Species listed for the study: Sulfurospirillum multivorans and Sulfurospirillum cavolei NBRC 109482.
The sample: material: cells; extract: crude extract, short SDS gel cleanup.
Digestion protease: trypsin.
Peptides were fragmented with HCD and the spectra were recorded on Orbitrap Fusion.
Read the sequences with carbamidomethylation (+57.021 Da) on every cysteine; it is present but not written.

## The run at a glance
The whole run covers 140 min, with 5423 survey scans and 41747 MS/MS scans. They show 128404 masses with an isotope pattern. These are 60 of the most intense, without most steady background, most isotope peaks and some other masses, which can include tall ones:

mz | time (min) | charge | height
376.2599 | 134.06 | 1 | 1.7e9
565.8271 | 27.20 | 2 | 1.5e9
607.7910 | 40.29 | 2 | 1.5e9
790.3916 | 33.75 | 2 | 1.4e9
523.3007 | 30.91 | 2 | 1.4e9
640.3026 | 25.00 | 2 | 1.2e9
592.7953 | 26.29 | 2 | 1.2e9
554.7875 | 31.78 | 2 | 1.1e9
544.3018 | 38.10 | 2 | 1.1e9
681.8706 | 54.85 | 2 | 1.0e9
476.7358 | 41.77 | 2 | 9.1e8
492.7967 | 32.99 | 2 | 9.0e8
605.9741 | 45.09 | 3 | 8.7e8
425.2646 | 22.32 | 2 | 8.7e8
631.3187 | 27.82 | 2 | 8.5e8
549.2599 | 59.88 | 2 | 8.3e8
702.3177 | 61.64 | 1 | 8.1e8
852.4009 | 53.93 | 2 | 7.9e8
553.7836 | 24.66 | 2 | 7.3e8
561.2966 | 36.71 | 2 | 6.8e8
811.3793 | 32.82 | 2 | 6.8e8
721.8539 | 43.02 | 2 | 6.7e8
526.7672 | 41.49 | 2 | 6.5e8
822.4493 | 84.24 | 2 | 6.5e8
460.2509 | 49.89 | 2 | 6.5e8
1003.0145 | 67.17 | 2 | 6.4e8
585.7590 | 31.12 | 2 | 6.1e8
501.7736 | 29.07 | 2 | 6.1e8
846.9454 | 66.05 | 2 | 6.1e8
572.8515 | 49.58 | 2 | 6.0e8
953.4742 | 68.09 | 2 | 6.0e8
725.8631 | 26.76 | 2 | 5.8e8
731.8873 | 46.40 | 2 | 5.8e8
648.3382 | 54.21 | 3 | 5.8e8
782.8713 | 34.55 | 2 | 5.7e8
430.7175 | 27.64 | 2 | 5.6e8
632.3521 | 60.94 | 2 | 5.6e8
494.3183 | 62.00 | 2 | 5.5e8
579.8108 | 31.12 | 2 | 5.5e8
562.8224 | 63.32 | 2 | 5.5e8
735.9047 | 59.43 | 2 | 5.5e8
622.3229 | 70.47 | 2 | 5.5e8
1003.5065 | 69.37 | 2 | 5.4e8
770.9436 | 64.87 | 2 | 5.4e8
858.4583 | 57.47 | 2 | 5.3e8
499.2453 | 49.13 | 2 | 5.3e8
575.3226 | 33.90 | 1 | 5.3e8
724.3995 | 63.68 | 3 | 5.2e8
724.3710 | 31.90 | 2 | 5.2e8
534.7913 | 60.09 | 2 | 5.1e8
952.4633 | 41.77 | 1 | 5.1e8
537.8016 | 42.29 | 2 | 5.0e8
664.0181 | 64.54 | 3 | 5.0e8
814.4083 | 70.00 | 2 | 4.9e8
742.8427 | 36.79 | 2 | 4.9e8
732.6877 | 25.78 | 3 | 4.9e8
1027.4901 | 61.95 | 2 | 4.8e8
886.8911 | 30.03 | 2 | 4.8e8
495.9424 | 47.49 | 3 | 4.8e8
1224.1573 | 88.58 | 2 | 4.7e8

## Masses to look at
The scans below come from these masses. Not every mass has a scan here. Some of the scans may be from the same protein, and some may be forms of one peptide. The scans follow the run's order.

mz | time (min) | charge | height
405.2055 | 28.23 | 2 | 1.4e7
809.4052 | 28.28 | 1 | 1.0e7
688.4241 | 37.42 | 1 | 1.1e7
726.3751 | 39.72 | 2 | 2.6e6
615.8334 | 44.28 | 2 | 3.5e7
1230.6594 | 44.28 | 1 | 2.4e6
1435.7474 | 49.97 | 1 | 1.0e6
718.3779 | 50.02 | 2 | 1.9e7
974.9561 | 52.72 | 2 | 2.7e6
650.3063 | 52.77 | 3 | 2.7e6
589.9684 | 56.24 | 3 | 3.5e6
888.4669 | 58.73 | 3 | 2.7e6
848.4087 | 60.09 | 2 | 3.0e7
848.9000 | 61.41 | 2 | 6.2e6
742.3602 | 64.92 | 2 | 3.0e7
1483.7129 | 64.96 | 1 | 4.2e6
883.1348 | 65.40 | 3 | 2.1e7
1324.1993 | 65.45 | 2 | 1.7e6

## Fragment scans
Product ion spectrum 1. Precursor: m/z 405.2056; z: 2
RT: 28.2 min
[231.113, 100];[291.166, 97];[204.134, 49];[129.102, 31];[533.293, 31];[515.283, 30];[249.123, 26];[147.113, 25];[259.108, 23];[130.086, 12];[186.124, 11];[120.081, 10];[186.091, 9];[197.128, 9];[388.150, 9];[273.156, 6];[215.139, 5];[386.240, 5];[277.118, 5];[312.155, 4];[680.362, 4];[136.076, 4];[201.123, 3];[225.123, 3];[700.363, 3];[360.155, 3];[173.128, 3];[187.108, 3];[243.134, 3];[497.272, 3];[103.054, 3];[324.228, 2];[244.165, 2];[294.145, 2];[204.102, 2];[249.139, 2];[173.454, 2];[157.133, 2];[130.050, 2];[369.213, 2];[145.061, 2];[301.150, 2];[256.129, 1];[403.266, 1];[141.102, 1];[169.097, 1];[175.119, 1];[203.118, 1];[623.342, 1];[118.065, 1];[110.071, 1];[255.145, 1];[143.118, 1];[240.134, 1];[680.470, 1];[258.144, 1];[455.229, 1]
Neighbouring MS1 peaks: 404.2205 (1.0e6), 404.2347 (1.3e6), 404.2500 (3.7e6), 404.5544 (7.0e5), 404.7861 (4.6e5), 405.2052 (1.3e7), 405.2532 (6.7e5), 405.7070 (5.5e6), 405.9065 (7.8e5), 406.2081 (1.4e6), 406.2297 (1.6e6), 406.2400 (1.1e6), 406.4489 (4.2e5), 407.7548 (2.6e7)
Sequences that fit:
- EFELSGK - very high
Peak annotations: 120.081 -> imm. F; 129.102 -> y1-H2O; 130.086 -> y1-NH3; 145.061 -> internal-SG; 147.113 -> y1; 173.128 -> internal-LS-CO; 186.124 -> y2-H2O; 187.108 -> y2-NH3; 201.123 -> internal-LS; 204.134 -> y2; 215.139 -> internal-EL-CO; 225.123 -> internal-EL-H2O; 243.134 -> internal-EL; 249.123 -> a2; 258.144 -> y5-H2O++; 259.108 -> b2-H2O; 273.156 -> y3-H2O; 277.118 -> b2; 291.166 -> y3; 386.240 -> y4-H2O; 388.150 -> b3-H2O; 515.283 -> y5-H2O; 533.293 -> y5; 680.362 -> y6

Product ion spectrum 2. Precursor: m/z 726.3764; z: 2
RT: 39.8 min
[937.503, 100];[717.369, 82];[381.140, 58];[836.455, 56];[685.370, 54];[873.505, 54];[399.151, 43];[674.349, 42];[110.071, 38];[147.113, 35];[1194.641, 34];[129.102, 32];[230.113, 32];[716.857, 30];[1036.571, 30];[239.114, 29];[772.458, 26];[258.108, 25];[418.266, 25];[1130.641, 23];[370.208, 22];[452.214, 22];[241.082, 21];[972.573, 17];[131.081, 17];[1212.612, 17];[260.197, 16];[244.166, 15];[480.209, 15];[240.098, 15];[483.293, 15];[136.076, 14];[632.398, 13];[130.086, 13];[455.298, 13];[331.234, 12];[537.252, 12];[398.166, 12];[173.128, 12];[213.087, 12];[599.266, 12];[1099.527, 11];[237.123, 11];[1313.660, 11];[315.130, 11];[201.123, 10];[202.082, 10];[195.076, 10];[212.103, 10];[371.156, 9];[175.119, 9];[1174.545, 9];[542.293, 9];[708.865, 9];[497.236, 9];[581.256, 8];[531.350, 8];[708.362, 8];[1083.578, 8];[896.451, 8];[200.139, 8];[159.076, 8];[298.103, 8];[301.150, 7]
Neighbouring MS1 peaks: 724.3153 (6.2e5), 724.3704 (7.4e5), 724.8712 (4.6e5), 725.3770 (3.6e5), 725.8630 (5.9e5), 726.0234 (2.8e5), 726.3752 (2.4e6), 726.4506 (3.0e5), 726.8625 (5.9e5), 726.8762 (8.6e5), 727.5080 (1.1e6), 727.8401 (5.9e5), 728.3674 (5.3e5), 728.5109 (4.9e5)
Sequences that fit:
- QEGTVTGM[Oxidation]TLSALK - very high
Peak annotations: 129.102 -> y1-H2O; 130.086 -> y1-NH3; 131.081 -> internal-GT-CO; 147.113 -> y1; 159.076 -> internal-GT; 173.128 -> internal-TV-CO; 201.123 -> internal-TV; 230.113 -> a2; 240.098 -> b2-H2O; 241.082 -> b2-NH3; 258.108 -> b2; 260.197 -> y2; 298.103 -> b3-NH3; 315.130 -> b3; 331.234 -> y3; 398.166 -> b4-H2O; 399.151 -> b4-NH3; 418.266 -> y4; 497.236 -> b5-H2O; 531.350 -> y5; 599.266 -> b6-NH3; 632.398 -> y6; 717.369 -> p-H2O++; 772.458 -> y8-CH4SO; 836.455 -> y8; 873.505 -> y9-CH4SO; 937.503 -> y9; 972.573 -> y10-CH4SO; 1036.571 -> y10; 1130.641 -> y12-CH4SO; 1174.545 -> b12-H2O; 1194.641 -> y12

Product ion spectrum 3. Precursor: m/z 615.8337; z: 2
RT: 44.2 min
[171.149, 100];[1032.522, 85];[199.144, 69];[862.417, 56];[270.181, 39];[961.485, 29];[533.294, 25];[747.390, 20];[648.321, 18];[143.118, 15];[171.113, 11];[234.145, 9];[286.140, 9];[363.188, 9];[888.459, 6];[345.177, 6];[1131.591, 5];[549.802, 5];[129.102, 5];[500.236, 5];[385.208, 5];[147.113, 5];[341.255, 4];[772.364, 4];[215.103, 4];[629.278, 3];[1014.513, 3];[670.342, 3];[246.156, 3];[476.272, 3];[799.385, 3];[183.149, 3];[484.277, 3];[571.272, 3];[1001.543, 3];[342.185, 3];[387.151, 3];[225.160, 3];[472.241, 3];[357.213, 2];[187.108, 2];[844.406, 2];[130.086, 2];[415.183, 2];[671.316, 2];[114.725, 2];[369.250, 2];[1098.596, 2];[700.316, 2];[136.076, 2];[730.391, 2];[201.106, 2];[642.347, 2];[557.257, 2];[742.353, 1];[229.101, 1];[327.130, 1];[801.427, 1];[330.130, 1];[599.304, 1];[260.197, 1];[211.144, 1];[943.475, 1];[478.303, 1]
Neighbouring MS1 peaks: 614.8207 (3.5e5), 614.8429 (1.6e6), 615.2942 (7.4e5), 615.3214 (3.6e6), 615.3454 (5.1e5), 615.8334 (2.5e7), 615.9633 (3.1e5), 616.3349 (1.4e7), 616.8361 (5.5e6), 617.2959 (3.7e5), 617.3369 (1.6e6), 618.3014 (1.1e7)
Sequences that fit:
- VVAVDVDGLESK - very high
Peak annotations: 129.102 -> y1-H2O; 130.086 -> y1-NH3; 143.118 -> internal-VA-CO; 147.113 -> y1; 171.113 -> internal-VA; 171.149 -> a2; 187.108 -> internal-VD-CO; 199.144 -> b2; 215.103 -> internal-VD; 234.145 -> y2; 270.181 -> b3; 286.140 -> internal-AVD; 330.130 -> internal-DVD; 341.255 -> a4; 345.177 -> y3-H2O; 363.188 -> y3; 369.250 -> b4; 385.208 -> internal-VAVD; 387.151 -> internal-DVDG; 415.183 -> internal-DGLE; 472.241 -> y9-H2O++; 476.272 -> y4; 484.277 -> b5; 533.294 -> y5; 648.321 -> y6; 747.390 -> y7; 844.406 -> y8-H2O; 862.417 -> y8; 943.475 -> y9-H2O; 961.485 -> y9; 1014.513 -> y10-H2O; 1032.522 -> y10; 1131.591 -> y11

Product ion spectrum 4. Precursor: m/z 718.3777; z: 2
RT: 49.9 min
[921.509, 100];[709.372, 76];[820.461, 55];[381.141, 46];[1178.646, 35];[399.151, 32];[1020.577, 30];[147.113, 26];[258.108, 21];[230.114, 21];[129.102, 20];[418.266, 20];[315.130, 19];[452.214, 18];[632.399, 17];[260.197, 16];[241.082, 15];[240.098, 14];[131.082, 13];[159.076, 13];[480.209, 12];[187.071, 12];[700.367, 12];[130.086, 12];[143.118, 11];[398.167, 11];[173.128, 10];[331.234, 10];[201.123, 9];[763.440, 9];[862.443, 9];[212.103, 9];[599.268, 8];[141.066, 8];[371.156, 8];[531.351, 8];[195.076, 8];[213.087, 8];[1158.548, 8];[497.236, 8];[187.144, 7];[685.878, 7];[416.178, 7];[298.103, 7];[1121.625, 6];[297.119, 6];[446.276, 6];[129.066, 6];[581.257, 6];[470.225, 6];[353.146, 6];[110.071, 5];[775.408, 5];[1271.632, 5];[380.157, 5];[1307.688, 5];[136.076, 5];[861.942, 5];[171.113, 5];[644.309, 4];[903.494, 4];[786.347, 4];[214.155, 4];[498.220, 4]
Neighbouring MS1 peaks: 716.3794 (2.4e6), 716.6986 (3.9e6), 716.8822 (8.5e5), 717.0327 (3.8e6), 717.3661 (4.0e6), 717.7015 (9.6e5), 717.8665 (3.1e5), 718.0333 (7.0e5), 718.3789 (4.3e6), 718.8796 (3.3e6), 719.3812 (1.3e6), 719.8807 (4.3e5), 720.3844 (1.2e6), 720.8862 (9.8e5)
Relative to scan 2, the neutral mass is about 16.00 Da lighter. Shared peaks include scan 2's b2, b3, y1, y2, y3, y4, y5 and y6. Shifted by that mass: that scan's y8 to 820.461, y9 to 921.509, y10 to 1020.577, y12 to 1178.646.
Sequences that fit:
- QEGTVTGMTLSALK - very high
Peak annotations: 129.102 -> y1-H2O; 130.086 -> y1-NH3; 131.082 -> internal-GT-CO; 141.066 -> internal-GT-H2O; 147.113 -> y1; 159.076 -> internal-GT; 173.128 -> internal-TV-CO; 187.071 -> internal-EG; 201.123 -> internal-TV; 230.114 -> a2; 240.098 -> b2-H2O; 241.082 -> b2-NH3; 258.108 -> b2; 260.197 -> y2; 297.119 -> b3-H2O; 298.103 -> b3-NH3; 315.130 -> b3; 331.234 -> y3; 398.167 -> b4-H2O; 399.151 -> b4-NH3; 416.178 -> b4; 418.266 -> y4; 497.236 -> b5-H2O; 498.220 -> b5-NH3; 531.351 -> y5; 599.268 -> b6-NH3; 632.399 -> y6; 709.372 -> p-H2O++; 763.440 -> y7; 786.347 -> b8-H2O; 820.461 -> y8; 903.494 -> y9-H2O; 921.509 -> y9; 1020.577 -> y10; 1121.625 -> y11; 1158.548 -> b12-H2O; 1178.646 -> y12; 1271.632 -> b13-H2O; 1307.688 -> y13

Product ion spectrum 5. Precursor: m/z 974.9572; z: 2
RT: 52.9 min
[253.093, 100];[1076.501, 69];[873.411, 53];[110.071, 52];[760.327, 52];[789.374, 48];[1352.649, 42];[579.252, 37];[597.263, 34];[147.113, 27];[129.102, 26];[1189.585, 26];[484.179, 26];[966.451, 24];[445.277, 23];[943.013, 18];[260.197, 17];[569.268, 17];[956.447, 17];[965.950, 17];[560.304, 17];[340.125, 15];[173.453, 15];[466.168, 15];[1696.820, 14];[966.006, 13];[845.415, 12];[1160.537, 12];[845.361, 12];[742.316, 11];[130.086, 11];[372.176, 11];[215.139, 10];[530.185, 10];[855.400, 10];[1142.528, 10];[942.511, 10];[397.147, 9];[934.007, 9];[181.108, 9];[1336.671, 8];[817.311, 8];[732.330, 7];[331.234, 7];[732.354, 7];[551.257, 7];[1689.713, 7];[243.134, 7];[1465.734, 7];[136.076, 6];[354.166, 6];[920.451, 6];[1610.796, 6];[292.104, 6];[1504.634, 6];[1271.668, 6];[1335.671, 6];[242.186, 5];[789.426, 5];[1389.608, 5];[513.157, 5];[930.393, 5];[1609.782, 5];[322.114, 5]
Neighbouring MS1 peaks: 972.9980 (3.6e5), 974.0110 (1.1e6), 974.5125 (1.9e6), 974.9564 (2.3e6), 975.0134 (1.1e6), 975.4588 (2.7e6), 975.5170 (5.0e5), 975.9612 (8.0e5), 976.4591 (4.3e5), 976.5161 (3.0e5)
Sequences that fit:
- HDSGSIYITWGGDDNAIK - very high
Peak annotations: 110.071 -> imm. H; 129.102 -> y1-H2O; 130.086 -> y1-NH3; 136.076 -> imm. Y; 147.113 -> y1; 215.139 -> internal-IT; 242.186 -> y2-H2O; 253.093 -> b2; 260.197 -> y2; 322.114 -> b3-H2O; 331.234 -> y3; 340.125 -> b3; 397.147 -> b4; 445.277 -> y4; 466.168 -> b5-H2O; 484.179 -> b5; 560.304 -> y5; 569.268 -> a6; 579.252 -> b6-H2O; 597.263 -> b6; 732.330 -> a7; 732.354 -> y7; 742.316 -> b7-H2O; 760.327 -> b7; 789.374 -> y8; 845.361 -> b16++; 845.415 -> a8; 855.400 -> b8-H2O; 873.411 -> b8; 956.447 -> b9-H2O; 965.950 -> p-H2O++; 966.451 -> p-NH3++; 1076.501 -> y10; 1142.528 -> b10-H2O; 1160.537 -> b10; 1189.585 -> y11; 1352.649 -> y12; 1389.608 -> b13; 1465.734 -> y13; 1504.634 -> b14; 1609.782 -> y15; 1610.796 -> y15 isotope; 1689.713 -> b16; 1696.820 -> y16

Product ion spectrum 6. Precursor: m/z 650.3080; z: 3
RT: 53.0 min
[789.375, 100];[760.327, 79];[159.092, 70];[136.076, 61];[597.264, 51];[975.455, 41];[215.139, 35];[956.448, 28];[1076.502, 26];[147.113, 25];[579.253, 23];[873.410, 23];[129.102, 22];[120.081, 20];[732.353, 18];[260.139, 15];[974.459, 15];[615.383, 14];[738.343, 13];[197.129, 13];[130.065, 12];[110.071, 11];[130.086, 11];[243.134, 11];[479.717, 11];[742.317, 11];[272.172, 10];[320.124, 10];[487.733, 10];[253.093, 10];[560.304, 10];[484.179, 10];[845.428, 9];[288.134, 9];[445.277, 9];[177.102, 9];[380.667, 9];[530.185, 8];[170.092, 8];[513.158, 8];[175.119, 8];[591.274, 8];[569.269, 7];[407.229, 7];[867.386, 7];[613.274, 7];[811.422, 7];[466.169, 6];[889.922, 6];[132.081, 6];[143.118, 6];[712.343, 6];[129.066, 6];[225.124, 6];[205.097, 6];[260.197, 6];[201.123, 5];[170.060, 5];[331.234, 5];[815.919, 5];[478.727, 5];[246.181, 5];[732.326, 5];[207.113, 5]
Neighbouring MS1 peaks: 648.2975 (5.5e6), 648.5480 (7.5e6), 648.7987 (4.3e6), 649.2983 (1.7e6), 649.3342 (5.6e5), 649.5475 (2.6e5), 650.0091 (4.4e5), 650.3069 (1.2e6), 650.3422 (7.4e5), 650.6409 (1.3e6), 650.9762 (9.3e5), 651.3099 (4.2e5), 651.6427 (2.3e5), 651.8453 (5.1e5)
Same neutral mass as scan 5, at another charge and at about the same time. Shared peaks include that scan's y1, y2, y3, y4, y5, y7, y8 and y10.
Sequences that fit:
- HDSGSIYITWGGDDNAIK - very high
Peak annotations: 110.071 -> imm. H; 129.102 -> y1-H2O; 130.086 -> y1-NH3; 136.076 -> imm. Y; 147.113 -> y1; 159.092 -> imm. W; 197.129 -> internal-IT-H2O; 201.123 -> internal-SI; 215.139 -> internal-IT; 253.093 -> b2; 260.139 -> internal-TW-CO; 260.197 -> y2; 288.134 -> internal-TW; 331.234 -> y3; 380.667 -> b7++; 445.277 -> y4; 466.169 -> b5-H2O; 478.727 -> b9-H2O++; 479.717 -> y9-NH3++; 484.179 -> b5; 487.733 -> b9++; 560.304 -> y5; 569.269 -> a6; 579.253 -> b6-H2O; 597.264 -> b6; 732.353 -> y7; 742.317 -> b7-H2O; 760.327 -> b7; 789.375 -> y8; 873.410 -> b8; 956.448 -> b9-H2O; 974.459 -> b9; 975.455 -> y9; 1076.502 -> y10

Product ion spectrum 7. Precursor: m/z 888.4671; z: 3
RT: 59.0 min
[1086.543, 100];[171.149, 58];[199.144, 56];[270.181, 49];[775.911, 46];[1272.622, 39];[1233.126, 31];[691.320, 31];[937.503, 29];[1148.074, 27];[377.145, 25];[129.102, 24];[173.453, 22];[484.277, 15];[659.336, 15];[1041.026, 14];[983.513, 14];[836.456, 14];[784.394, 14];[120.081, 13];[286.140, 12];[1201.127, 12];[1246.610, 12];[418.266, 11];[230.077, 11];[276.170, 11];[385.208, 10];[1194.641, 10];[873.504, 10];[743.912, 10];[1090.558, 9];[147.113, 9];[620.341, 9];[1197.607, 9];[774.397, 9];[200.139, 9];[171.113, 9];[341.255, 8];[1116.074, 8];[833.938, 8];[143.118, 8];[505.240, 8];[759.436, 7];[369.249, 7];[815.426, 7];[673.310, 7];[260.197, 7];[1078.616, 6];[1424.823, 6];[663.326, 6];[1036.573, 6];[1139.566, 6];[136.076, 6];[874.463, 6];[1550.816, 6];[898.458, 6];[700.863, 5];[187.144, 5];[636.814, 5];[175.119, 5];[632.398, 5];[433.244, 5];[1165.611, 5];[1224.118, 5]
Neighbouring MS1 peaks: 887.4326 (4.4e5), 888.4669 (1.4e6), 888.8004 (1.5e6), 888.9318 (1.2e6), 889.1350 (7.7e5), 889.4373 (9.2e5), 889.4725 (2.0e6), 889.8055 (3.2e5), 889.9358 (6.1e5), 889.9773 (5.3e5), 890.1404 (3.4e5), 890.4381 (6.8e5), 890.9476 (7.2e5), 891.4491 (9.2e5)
Relative to scan 2, this peptide measures about 1211.64 Da heavier. Recurring here: scan 2's y1, y2, y4, y6, y8, y9, y10 and y12.
Sequences that fit:
- VVAVDVDGLESKQEGTVTGM[Oxidation]TLSALK - very high
Peak annotations: 129.102 -> y1-H2O; 143.118 -> internal-VA-CO; 147.113 -> y1; 171.113 -> internal-VA; 171.149 -> a2; 199.144 -> b2; 260.197 -> y2; 270.181 -> b3; 286.140 -> internal-AVD; 341.255 -> a4; 369.249 -> b4; 385.208 -> internal-VAVD; 418.266 -> y4; 484.277 -> b5; 632.398 -> y6; 833.938 -> y16++; 836.456 -> y8; 873.504 -> y9-CH4SO; 898.458 -> y17++; 937.503 -> y9; 983.513 -> y19++; 1036.573 -> y10; 1041.026 -> y20++; 1090.558 -> y21++; 1116.074 -> y22-CH4SO++; 1139.566 -> y22-NH3++; 1148.074 -> y22++; 1165.611 -> y23-CH4SO++; 1194.641 -> y12; 1197.607 -> y23++; 1201.127 -> y24-CH4SO++; 1224.118 -> y24-H2O++; 1233.126 -> y24++
Looks chimeric with: NDFKWPDDAVTEIAR/2 at m/z 888.93, with 175.119 -> y1; 230.077 -> b2; 377.145 -> b3; 505.240 -> b4; 691.320 -> b5; 759.436 -> y7; 874.463 -> y8; 1086.543 -> y10; 1272.622 -> y11

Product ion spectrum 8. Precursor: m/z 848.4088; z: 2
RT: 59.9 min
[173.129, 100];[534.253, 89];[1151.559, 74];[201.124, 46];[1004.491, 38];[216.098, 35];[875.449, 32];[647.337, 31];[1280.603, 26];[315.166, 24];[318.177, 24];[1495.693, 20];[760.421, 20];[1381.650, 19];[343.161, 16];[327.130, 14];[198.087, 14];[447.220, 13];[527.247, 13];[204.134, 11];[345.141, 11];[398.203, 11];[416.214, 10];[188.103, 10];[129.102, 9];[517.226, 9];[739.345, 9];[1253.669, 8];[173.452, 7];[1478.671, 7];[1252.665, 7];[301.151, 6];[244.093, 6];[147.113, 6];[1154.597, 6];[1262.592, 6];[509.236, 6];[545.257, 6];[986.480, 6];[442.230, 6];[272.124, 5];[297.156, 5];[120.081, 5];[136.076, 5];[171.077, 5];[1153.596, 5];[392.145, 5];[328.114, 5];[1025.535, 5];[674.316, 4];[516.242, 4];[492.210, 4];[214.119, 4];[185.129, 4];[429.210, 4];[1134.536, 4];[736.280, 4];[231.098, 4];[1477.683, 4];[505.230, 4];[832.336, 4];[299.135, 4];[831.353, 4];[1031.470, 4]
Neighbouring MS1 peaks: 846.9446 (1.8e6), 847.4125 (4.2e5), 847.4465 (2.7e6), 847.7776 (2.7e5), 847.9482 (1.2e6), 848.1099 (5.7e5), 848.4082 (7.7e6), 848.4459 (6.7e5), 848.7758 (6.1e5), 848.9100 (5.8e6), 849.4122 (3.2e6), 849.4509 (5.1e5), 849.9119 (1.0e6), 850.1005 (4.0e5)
Sequences that fit:
- TVNTEFEDLISENGK - very high
Peak annotations: 120.081 -> imm. F; 129.102 -> y1-H2O; 147.113 -> y1; 173.129 -> a2; 188.103 -> internal-NT-CO; 198.087 -> internal-NT-H2O; 201.124 -> b2; 204.134 -> y2; 214.119 -> internal-VN; 216.098 -> internal-NT; 231.098 -> internal-TE; 244.093 -> internal-EN; 297.156 -> b3-H2O; 301.151 -> y3-NH3; 315.166 -> b3; 318.177 -> y3; 327.130 -> internal-NTE-H2O; 345.141 -> internal-NTE; 392.145 -> internal-FED; 398.203 -> b4-H2O; 416.214 -> b4; 429.210 -> y4-H2O; 447.220 -> y4; 492.210 -> internal-NTEF; 505.230 -> internal-FEDL; 516.242 -> y5-H2O; 517.226 -> y5-NH3; 527.247 -> b5-H2O; 534.253 -> y5; 545.257 -> b5; 647.337 -> y6; 674.316 -> b6-H2O; 739.345 -> y13-H2O++; 760.421 -> y7; 875.449 -> y8; 986.480 -> y9-H2O; 1004.491 -> y9; 1031.470 -> b9-H2O; 1134.536 -> y10-NH3; 1151.559 -> y10; 1262.592 -> y11-H2O; 1280.603 -> y11; 1381.650 -> y12; 1477.683 -> y13-H2O; 1478.671 -> y13-NH3; 1495.693 -> y13

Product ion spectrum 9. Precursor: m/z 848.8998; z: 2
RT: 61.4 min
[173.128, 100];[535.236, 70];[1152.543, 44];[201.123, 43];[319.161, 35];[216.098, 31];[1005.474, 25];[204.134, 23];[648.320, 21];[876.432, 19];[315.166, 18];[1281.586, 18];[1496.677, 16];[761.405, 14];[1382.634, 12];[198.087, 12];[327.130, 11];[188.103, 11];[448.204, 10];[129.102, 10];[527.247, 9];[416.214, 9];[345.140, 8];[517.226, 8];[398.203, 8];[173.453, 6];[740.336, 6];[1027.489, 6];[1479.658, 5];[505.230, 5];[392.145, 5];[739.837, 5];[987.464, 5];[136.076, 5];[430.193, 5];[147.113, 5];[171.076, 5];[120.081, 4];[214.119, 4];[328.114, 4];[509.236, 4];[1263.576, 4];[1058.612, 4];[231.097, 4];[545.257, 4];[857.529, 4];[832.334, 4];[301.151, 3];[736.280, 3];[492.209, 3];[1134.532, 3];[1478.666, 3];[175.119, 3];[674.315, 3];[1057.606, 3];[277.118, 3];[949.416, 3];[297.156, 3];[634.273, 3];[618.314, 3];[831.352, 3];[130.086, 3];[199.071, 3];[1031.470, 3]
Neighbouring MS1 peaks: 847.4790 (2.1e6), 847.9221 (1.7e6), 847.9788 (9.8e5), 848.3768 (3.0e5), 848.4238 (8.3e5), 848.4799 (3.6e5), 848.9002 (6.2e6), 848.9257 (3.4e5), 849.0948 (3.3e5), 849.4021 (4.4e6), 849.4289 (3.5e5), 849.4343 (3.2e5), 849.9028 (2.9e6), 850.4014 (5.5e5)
Relative to scan 8, the neutral mass is about 0.98 Da heavier. Recurring here: scan 8's b2, b3, b4, b5, y1 and y2. Moved by the same mass: that scan's y3 to 319.161, y4 to 448.204, y5 to 535.236, y6 to 648.320, y7 to 761.405.
Sequences that fit:
- TVNTEFEDLISEN[Deamidated]GK - very high
Peak annotations: 120.081 -> imm. F; 129.102 -> y1-H2O; 130.086 -> y1-NH3; 147.113 -> y1; 173.128 -> a2; 188.103 -> internal-NT-CO; 198.087 -> internal-NT-H2O; 201.123 -> b2; 204.134 -> y2; 214.119 -> internal-VN; 216.098 -> internal-NT; 231.097 -> internal-TE; 277.118 -> internal-EF; 297.156 -> b3-H2O; 301.151 -> y3-H2O; 315.166 -> b3; 319.161 -> y3; 327.130 -> internal-NTE-H2O; 345.140 -> internal-NTE; 392.145 -> internal-FED; 398.203 -> b4-H2O; 416.214 -> b4; 430.193 -> y4-H2O; 448.204 -> y4; 492.209 -> internal-NTEF; 505.230 -> internal-FEDL; 517.226 -> y5-H2O; 527.247 -> b5-H2O; 535.236 -> y5; 545.257 -> b5; 648.320 -> y6; 674.315 -> b6-H2O; 739.837 -> y13-H2O++; 740.336 -> y13-H2O++ isotope; 761.405 -> y7; 876.432 -> y8; 987.464 -> y9-H2O; 1005.474 -> y9; 1031.470 -> b9-H2O; 1134.532 -> y10-H2O; 1152.543 -> y10; 1263.576 -> y11-H2O; 1281.586 -> y11; 1382.634 -> y12; 1478.666 -> y13-H2O; 1479.658 -> y13-NH3; 1496.677 -> y13

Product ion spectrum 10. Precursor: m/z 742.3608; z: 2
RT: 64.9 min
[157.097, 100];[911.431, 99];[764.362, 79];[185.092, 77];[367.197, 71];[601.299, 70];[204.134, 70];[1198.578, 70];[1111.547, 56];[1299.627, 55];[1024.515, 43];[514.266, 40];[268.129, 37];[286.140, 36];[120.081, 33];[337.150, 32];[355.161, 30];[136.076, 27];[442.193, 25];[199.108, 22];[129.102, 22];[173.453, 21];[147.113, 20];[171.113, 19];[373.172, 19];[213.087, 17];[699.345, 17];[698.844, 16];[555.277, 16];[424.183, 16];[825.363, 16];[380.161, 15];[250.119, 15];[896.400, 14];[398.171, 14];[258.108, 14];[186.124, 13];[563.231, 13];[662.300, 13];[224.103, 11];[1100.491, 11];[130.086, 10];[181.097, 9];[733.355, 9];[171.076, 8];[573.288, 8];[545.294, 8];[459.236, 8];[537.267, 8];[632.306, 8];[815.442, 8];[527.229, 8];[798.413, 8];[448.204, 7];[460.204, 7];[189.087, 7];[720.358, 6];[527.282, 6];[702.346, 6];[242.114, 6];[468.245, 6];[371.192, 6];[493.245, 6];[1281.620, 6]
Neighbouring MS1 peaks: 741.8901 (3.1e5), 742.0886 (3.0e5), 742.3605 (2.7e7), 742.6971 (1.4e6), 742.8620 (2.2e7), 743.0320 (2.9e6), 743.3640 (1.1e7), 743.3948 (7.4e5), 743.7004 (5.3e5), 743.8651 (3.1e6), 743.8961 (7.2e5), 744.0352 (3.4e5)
Sequences that fit:
- SPTSSLFYSFYGK - very high
Peak annotations: 120.081 -> imm. F; 129.102 -> y1-H2O; 130.086 -> y1-NH3; 136.076 -> imm. Y; 147.113 -> y1; 157.097 -> a2; 171.076 -> internal-TS-H2O; 171.113 -> internal-PT-CO; 181.097 -> internal-PT-H2O; 185.092 -> b2; 186.124 -> y2-H2O; 189.087 -> internal-TS; 199.108 -> internal-PT; 204.134 -> y2; 268.129 -> b3-H2O; 286.140 -> b3; 355.161 -> b4-H2O; 367.197 -> y3; 373.172 -> b4; 380.161 -> internal-FYS-H2O; 398.171 -> internal-FYS; 442.193 -> b5-H2O; 460.204 -> b5; 514.266 -> y4; 545.294 -> a6; 555.277 -> b6-H2O; 573.288 -> b6; 601.299 -> y5; 698.844 -> y12++; 699.345 -> y12++ isotope; 702.346 -> b7-H2O; 720.358 -> b7; 733.355 -> p-H2O++; 764.362 -> y6; 911.431 -> y7; 1024.515 -> y8; 1111.547 -> y9; 1198.578 -> y10; 1281.620 -> y11-H2O; 1299.627 -> y11

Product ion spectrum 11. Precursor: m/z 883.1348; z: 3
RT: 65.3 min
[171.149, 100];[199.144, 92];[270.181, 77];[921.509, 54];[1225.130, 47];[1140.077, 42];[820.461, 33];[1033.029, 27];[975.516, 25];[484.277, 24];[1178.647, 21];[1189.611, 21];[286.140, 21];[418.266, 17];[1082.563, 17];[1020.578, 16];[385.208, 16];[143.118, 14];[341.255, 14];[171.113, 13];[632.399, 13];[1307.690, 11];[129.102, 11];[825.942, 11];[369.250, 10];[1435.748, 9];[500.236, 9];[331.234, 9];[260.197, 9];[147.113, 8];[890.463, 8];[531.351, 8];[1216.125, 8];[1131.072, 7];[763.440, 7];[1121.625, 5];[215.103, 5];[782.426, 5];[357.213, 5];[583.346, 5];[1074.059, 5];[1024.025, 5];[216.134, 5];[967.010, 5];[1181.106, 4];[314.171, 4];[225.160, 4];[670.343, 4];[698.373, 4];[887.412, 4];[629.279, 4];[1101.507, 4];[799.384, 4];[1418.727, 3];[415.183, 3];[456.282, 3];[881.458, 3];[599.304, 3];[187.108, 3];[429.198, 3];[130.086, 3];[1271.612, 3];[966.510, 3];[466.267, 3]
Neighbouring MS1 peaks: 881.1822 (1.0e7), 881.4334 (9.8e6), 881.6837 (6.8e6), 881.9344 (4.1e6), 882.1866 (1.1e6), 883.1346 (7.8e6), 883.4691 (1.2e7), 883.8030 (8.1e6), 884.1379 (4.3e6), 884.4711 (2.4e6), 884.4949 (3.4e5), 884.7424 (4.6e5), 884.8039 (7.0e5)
Against scan 7, the neutral mass is about 16.00 Da lighter. The peaks in common include that scan's b2, b3, b4, b5, y1, y2, y4 and y6. Moved by the same mass, divided by the ion's charge: scan 7's y8 to 820.461, y9 to 921.509, y10 to 1020.578, y12 to 1178.647, y16++ to 825.942.
Sequences that fit:
- VVAVDVDGLESKQEGTVTGMTLSALK - very high
Peak annotations: 129.102 -> y1-H2O; 130.086 -> y1-NH3; 143.118 -> internal-VA-CO; 147.113 -> y1; 171.113 -> internal-VA; 171.149 -> a2; 187.108 -> internal-VD-CO; 199.144 -> b2; 215.103 -> internal-VD; 216.134 -> internal-SK; 260.197 -> y2; 270.181 -> b3; 286.140 -> internal-AVD; 314.171 -> internal-VDV; 331.234 -> y3; 341.255 -> a4; 369.250 -> b4; 385.208 -> internal-VAVD; 415.183 -> internal-DGLE; 418.266 -> y4; 429.198 -> internal-VDVD; 456.282 -> a5; 466.267 -> b5-H2O; 484.277 -> b5; 531.351 -> y5; 583.346 -> b6; 632.399 -> y6; 698.373 -> b7; 763.440 -> y7; 782.426 -> y15++; 820.461 -> y8; 825.942 -> y16++; 881.458 -> y17-H2O++; 890.463 -> y17++; 921.509 -> y9; 966.510 -> y19-H2O++; 967.010 -> y19-NH3++; 975.516 -> y19++; 1020.578 -> y10; 1024.025 -> y20-H2O++; 1033.029 -> y20++; 1074.059 -> y21-NH3++; 1082.563 -> y21++; 1121.625 -> y11; 1131.072 -> y22-H2O++; 1140.077 -> y22++; 1178.647 -> y12; 1181.106 -> y23-NH3++; 1189.611 -> y23++; 1216.125 -> y24-H2O++; 1225.130 -> y24++; 1307.690 -> y13; 1418.727 -> y14-NH3; 1435.748 -> y14

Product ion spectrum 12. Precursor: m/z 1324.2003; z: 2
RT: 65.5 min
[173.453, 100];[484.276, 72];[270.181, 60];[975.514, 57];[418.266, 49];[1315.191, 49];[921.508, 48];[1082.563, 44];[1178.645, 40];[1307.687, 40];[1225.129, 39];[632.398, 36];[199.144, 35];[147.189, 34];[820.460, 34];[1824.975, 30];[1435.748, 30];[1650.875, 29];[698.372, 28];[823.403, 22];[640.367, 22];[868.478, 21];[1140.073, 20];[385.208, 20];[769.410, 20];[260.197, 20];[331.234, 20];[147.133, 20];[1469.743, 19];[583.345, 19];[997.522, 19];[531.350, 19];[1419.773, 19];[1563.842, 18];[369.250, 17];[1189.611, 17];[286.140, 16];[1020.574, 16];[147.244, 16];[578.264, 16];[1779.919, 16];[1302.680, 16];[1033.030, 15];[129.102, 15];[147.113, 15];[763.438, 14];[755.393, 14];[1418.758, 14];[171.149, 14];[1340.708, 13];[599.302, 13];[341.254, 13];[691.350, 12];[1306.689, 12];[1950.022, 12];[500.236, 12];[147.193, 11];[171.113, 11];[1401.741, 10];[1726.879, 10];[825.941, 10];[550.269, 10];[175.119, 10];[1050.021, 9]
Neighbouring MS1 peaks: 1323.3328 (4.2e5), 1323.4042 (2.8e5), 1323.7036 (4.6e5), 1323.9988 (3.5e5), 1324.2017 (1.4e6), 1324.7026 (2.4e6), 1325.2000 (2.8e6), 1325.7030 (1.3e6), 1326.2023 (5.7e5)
The same neutral mass as scan 11, at another charge and at about the same time. Recurring here: that scan's y14, y16++, y19++, y20++, y21++, y22++, y23++ and y24++.
Sequences that fit:
- VVAVDVDGLESKQEGTVTGMTLSALK - very high
Peak annotations: 129.102 -> y1-H2O; 147.113 -> y1; 171.113 -> internal-VA; 171.149 -> a2; 199.144 -> b2; 260.197 -> y2; 270.181 -> b3; 286.140 -> internal-AVD; 331.234 -> y3; 341.254 -> a4; 369.250 -> b4; 385.208 -> internal-VAVD; 418.266 -> y4; 484.276 -> b5; 531.350 -> y5; 583.345 -> b6; 632.398 -> y6; 698.372 -> b7; 755.393 -> b8; 763.438 -> y7; 820.460 -> y8; 825.941 -> y16++; 868.478 -> b9; 921.508 -> y9; 975.514 -> y19++; 997.522 -> b10; 1020.574 -> y10; 1033.030 -> y20++; 1050.021 -> b21-H2O++; 1082.563 -> y21++; 1140.073 -> y22++; 1178.645 -> y12; 1189.611 -> y23++; 1225.129 -> y24++; 1307.687 -> y13; 1315.191 -> p-H2O++; 1340.708 -> b13; 1435.748 -> y14; 1469.743 -> b14; 1563.842 -> y15; 1650.875 -> y16; 1726.879 -> b17; 1779.919 -> y17; 1950.022 -> y19

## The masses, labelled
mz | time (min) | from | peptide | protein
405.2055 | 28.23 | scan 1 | EFELSGK | Fibronectin domain-containing lipoprotein (A0AA86AM29)
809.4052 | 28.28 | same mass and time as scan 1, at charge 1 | EFELSGK | Fibronectin domain-containing lipoprotein (A0AA86AM29)
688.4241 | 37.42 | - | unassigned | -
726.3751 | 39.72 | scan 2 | QEGTVTGM[Oxidation]TLSALK | Fibronectin domain-containing lipoprotein (A0AA86AM29)
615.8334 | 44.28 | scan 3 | VVAVDVDGLESK | Fibronectin domain-containing lipoprotein (A0AA86AM29)
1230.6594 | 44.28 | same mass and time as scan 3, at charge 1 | VVAVDVDGLESK | Fibronectin domain-containing lipoprotein (A0AA86AM29)
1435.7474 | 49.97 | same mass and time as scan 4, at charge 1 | QEGTVTGMTLSALK | Fibronectin domain-containing lipoprotein (A0AA86AM29)
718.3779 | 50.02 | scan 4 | QEGTVTGMTLSALK | Fibronectin domain-containing lipoprotein (A0AA86AM29)
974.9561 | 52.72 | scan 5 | HDSGSIYITWGGDDNAIK | Fibronectin domain-containing lipoprotein (A0AA86AM29)
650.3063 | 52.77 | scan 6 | HDSGSIYITWGGDDNAIK | Fibronectin domain-containing lipoprotein (A0AA86AM29)
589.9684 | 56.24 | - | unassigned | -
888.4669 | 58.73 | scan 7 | VVAVDVDGLESKQEGTVTGM[Oxidation]TLSALK | Fibronectin domain-containing lipoprotein (A0AA86AM29)
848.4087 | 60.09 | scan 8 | TVNTEFEDLISENGK | Fibronectin domain-containing lipoprotein (A0AA86AM29)
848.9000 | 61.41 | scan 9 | TVNTEFEDLISEN[Deamidated]GK | Fibronectin domain-containing lipoprotein (A0AA86AM29)
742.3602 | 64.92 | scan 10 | SPTSSLFYSFYGK | Fibronectin domain-containing lipoprotein (A0AA86AM29)
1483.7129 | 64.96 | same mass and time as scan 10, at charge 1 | SPTSSLFYSFYGK | Fibronectin domain-containing lipoprotein (A0AA86AM29)
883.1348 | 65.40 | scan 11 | VVAVDVDGLESKQEGTVTGMTLSALK | Fibronectin domain-containing lipoprotein (A0AA86AM29)
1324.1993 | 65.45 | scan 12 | VVAVDVDGLESKQEGTVTGMTLSALK | Fibronectin domain-containing lipoprotein (A0AA86AM29)

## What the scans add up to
- Scans 1, 2, 3, 4, 5, 6, 7, 8, 9, 10, 11 and 12: 7 peptides of Fibronectin domain-containing lipoprotein (SMUL_0845, A0AA86AM29). These scans cover residues 255-282, 288-313, 322-339 and 345-351 of its 403 residues.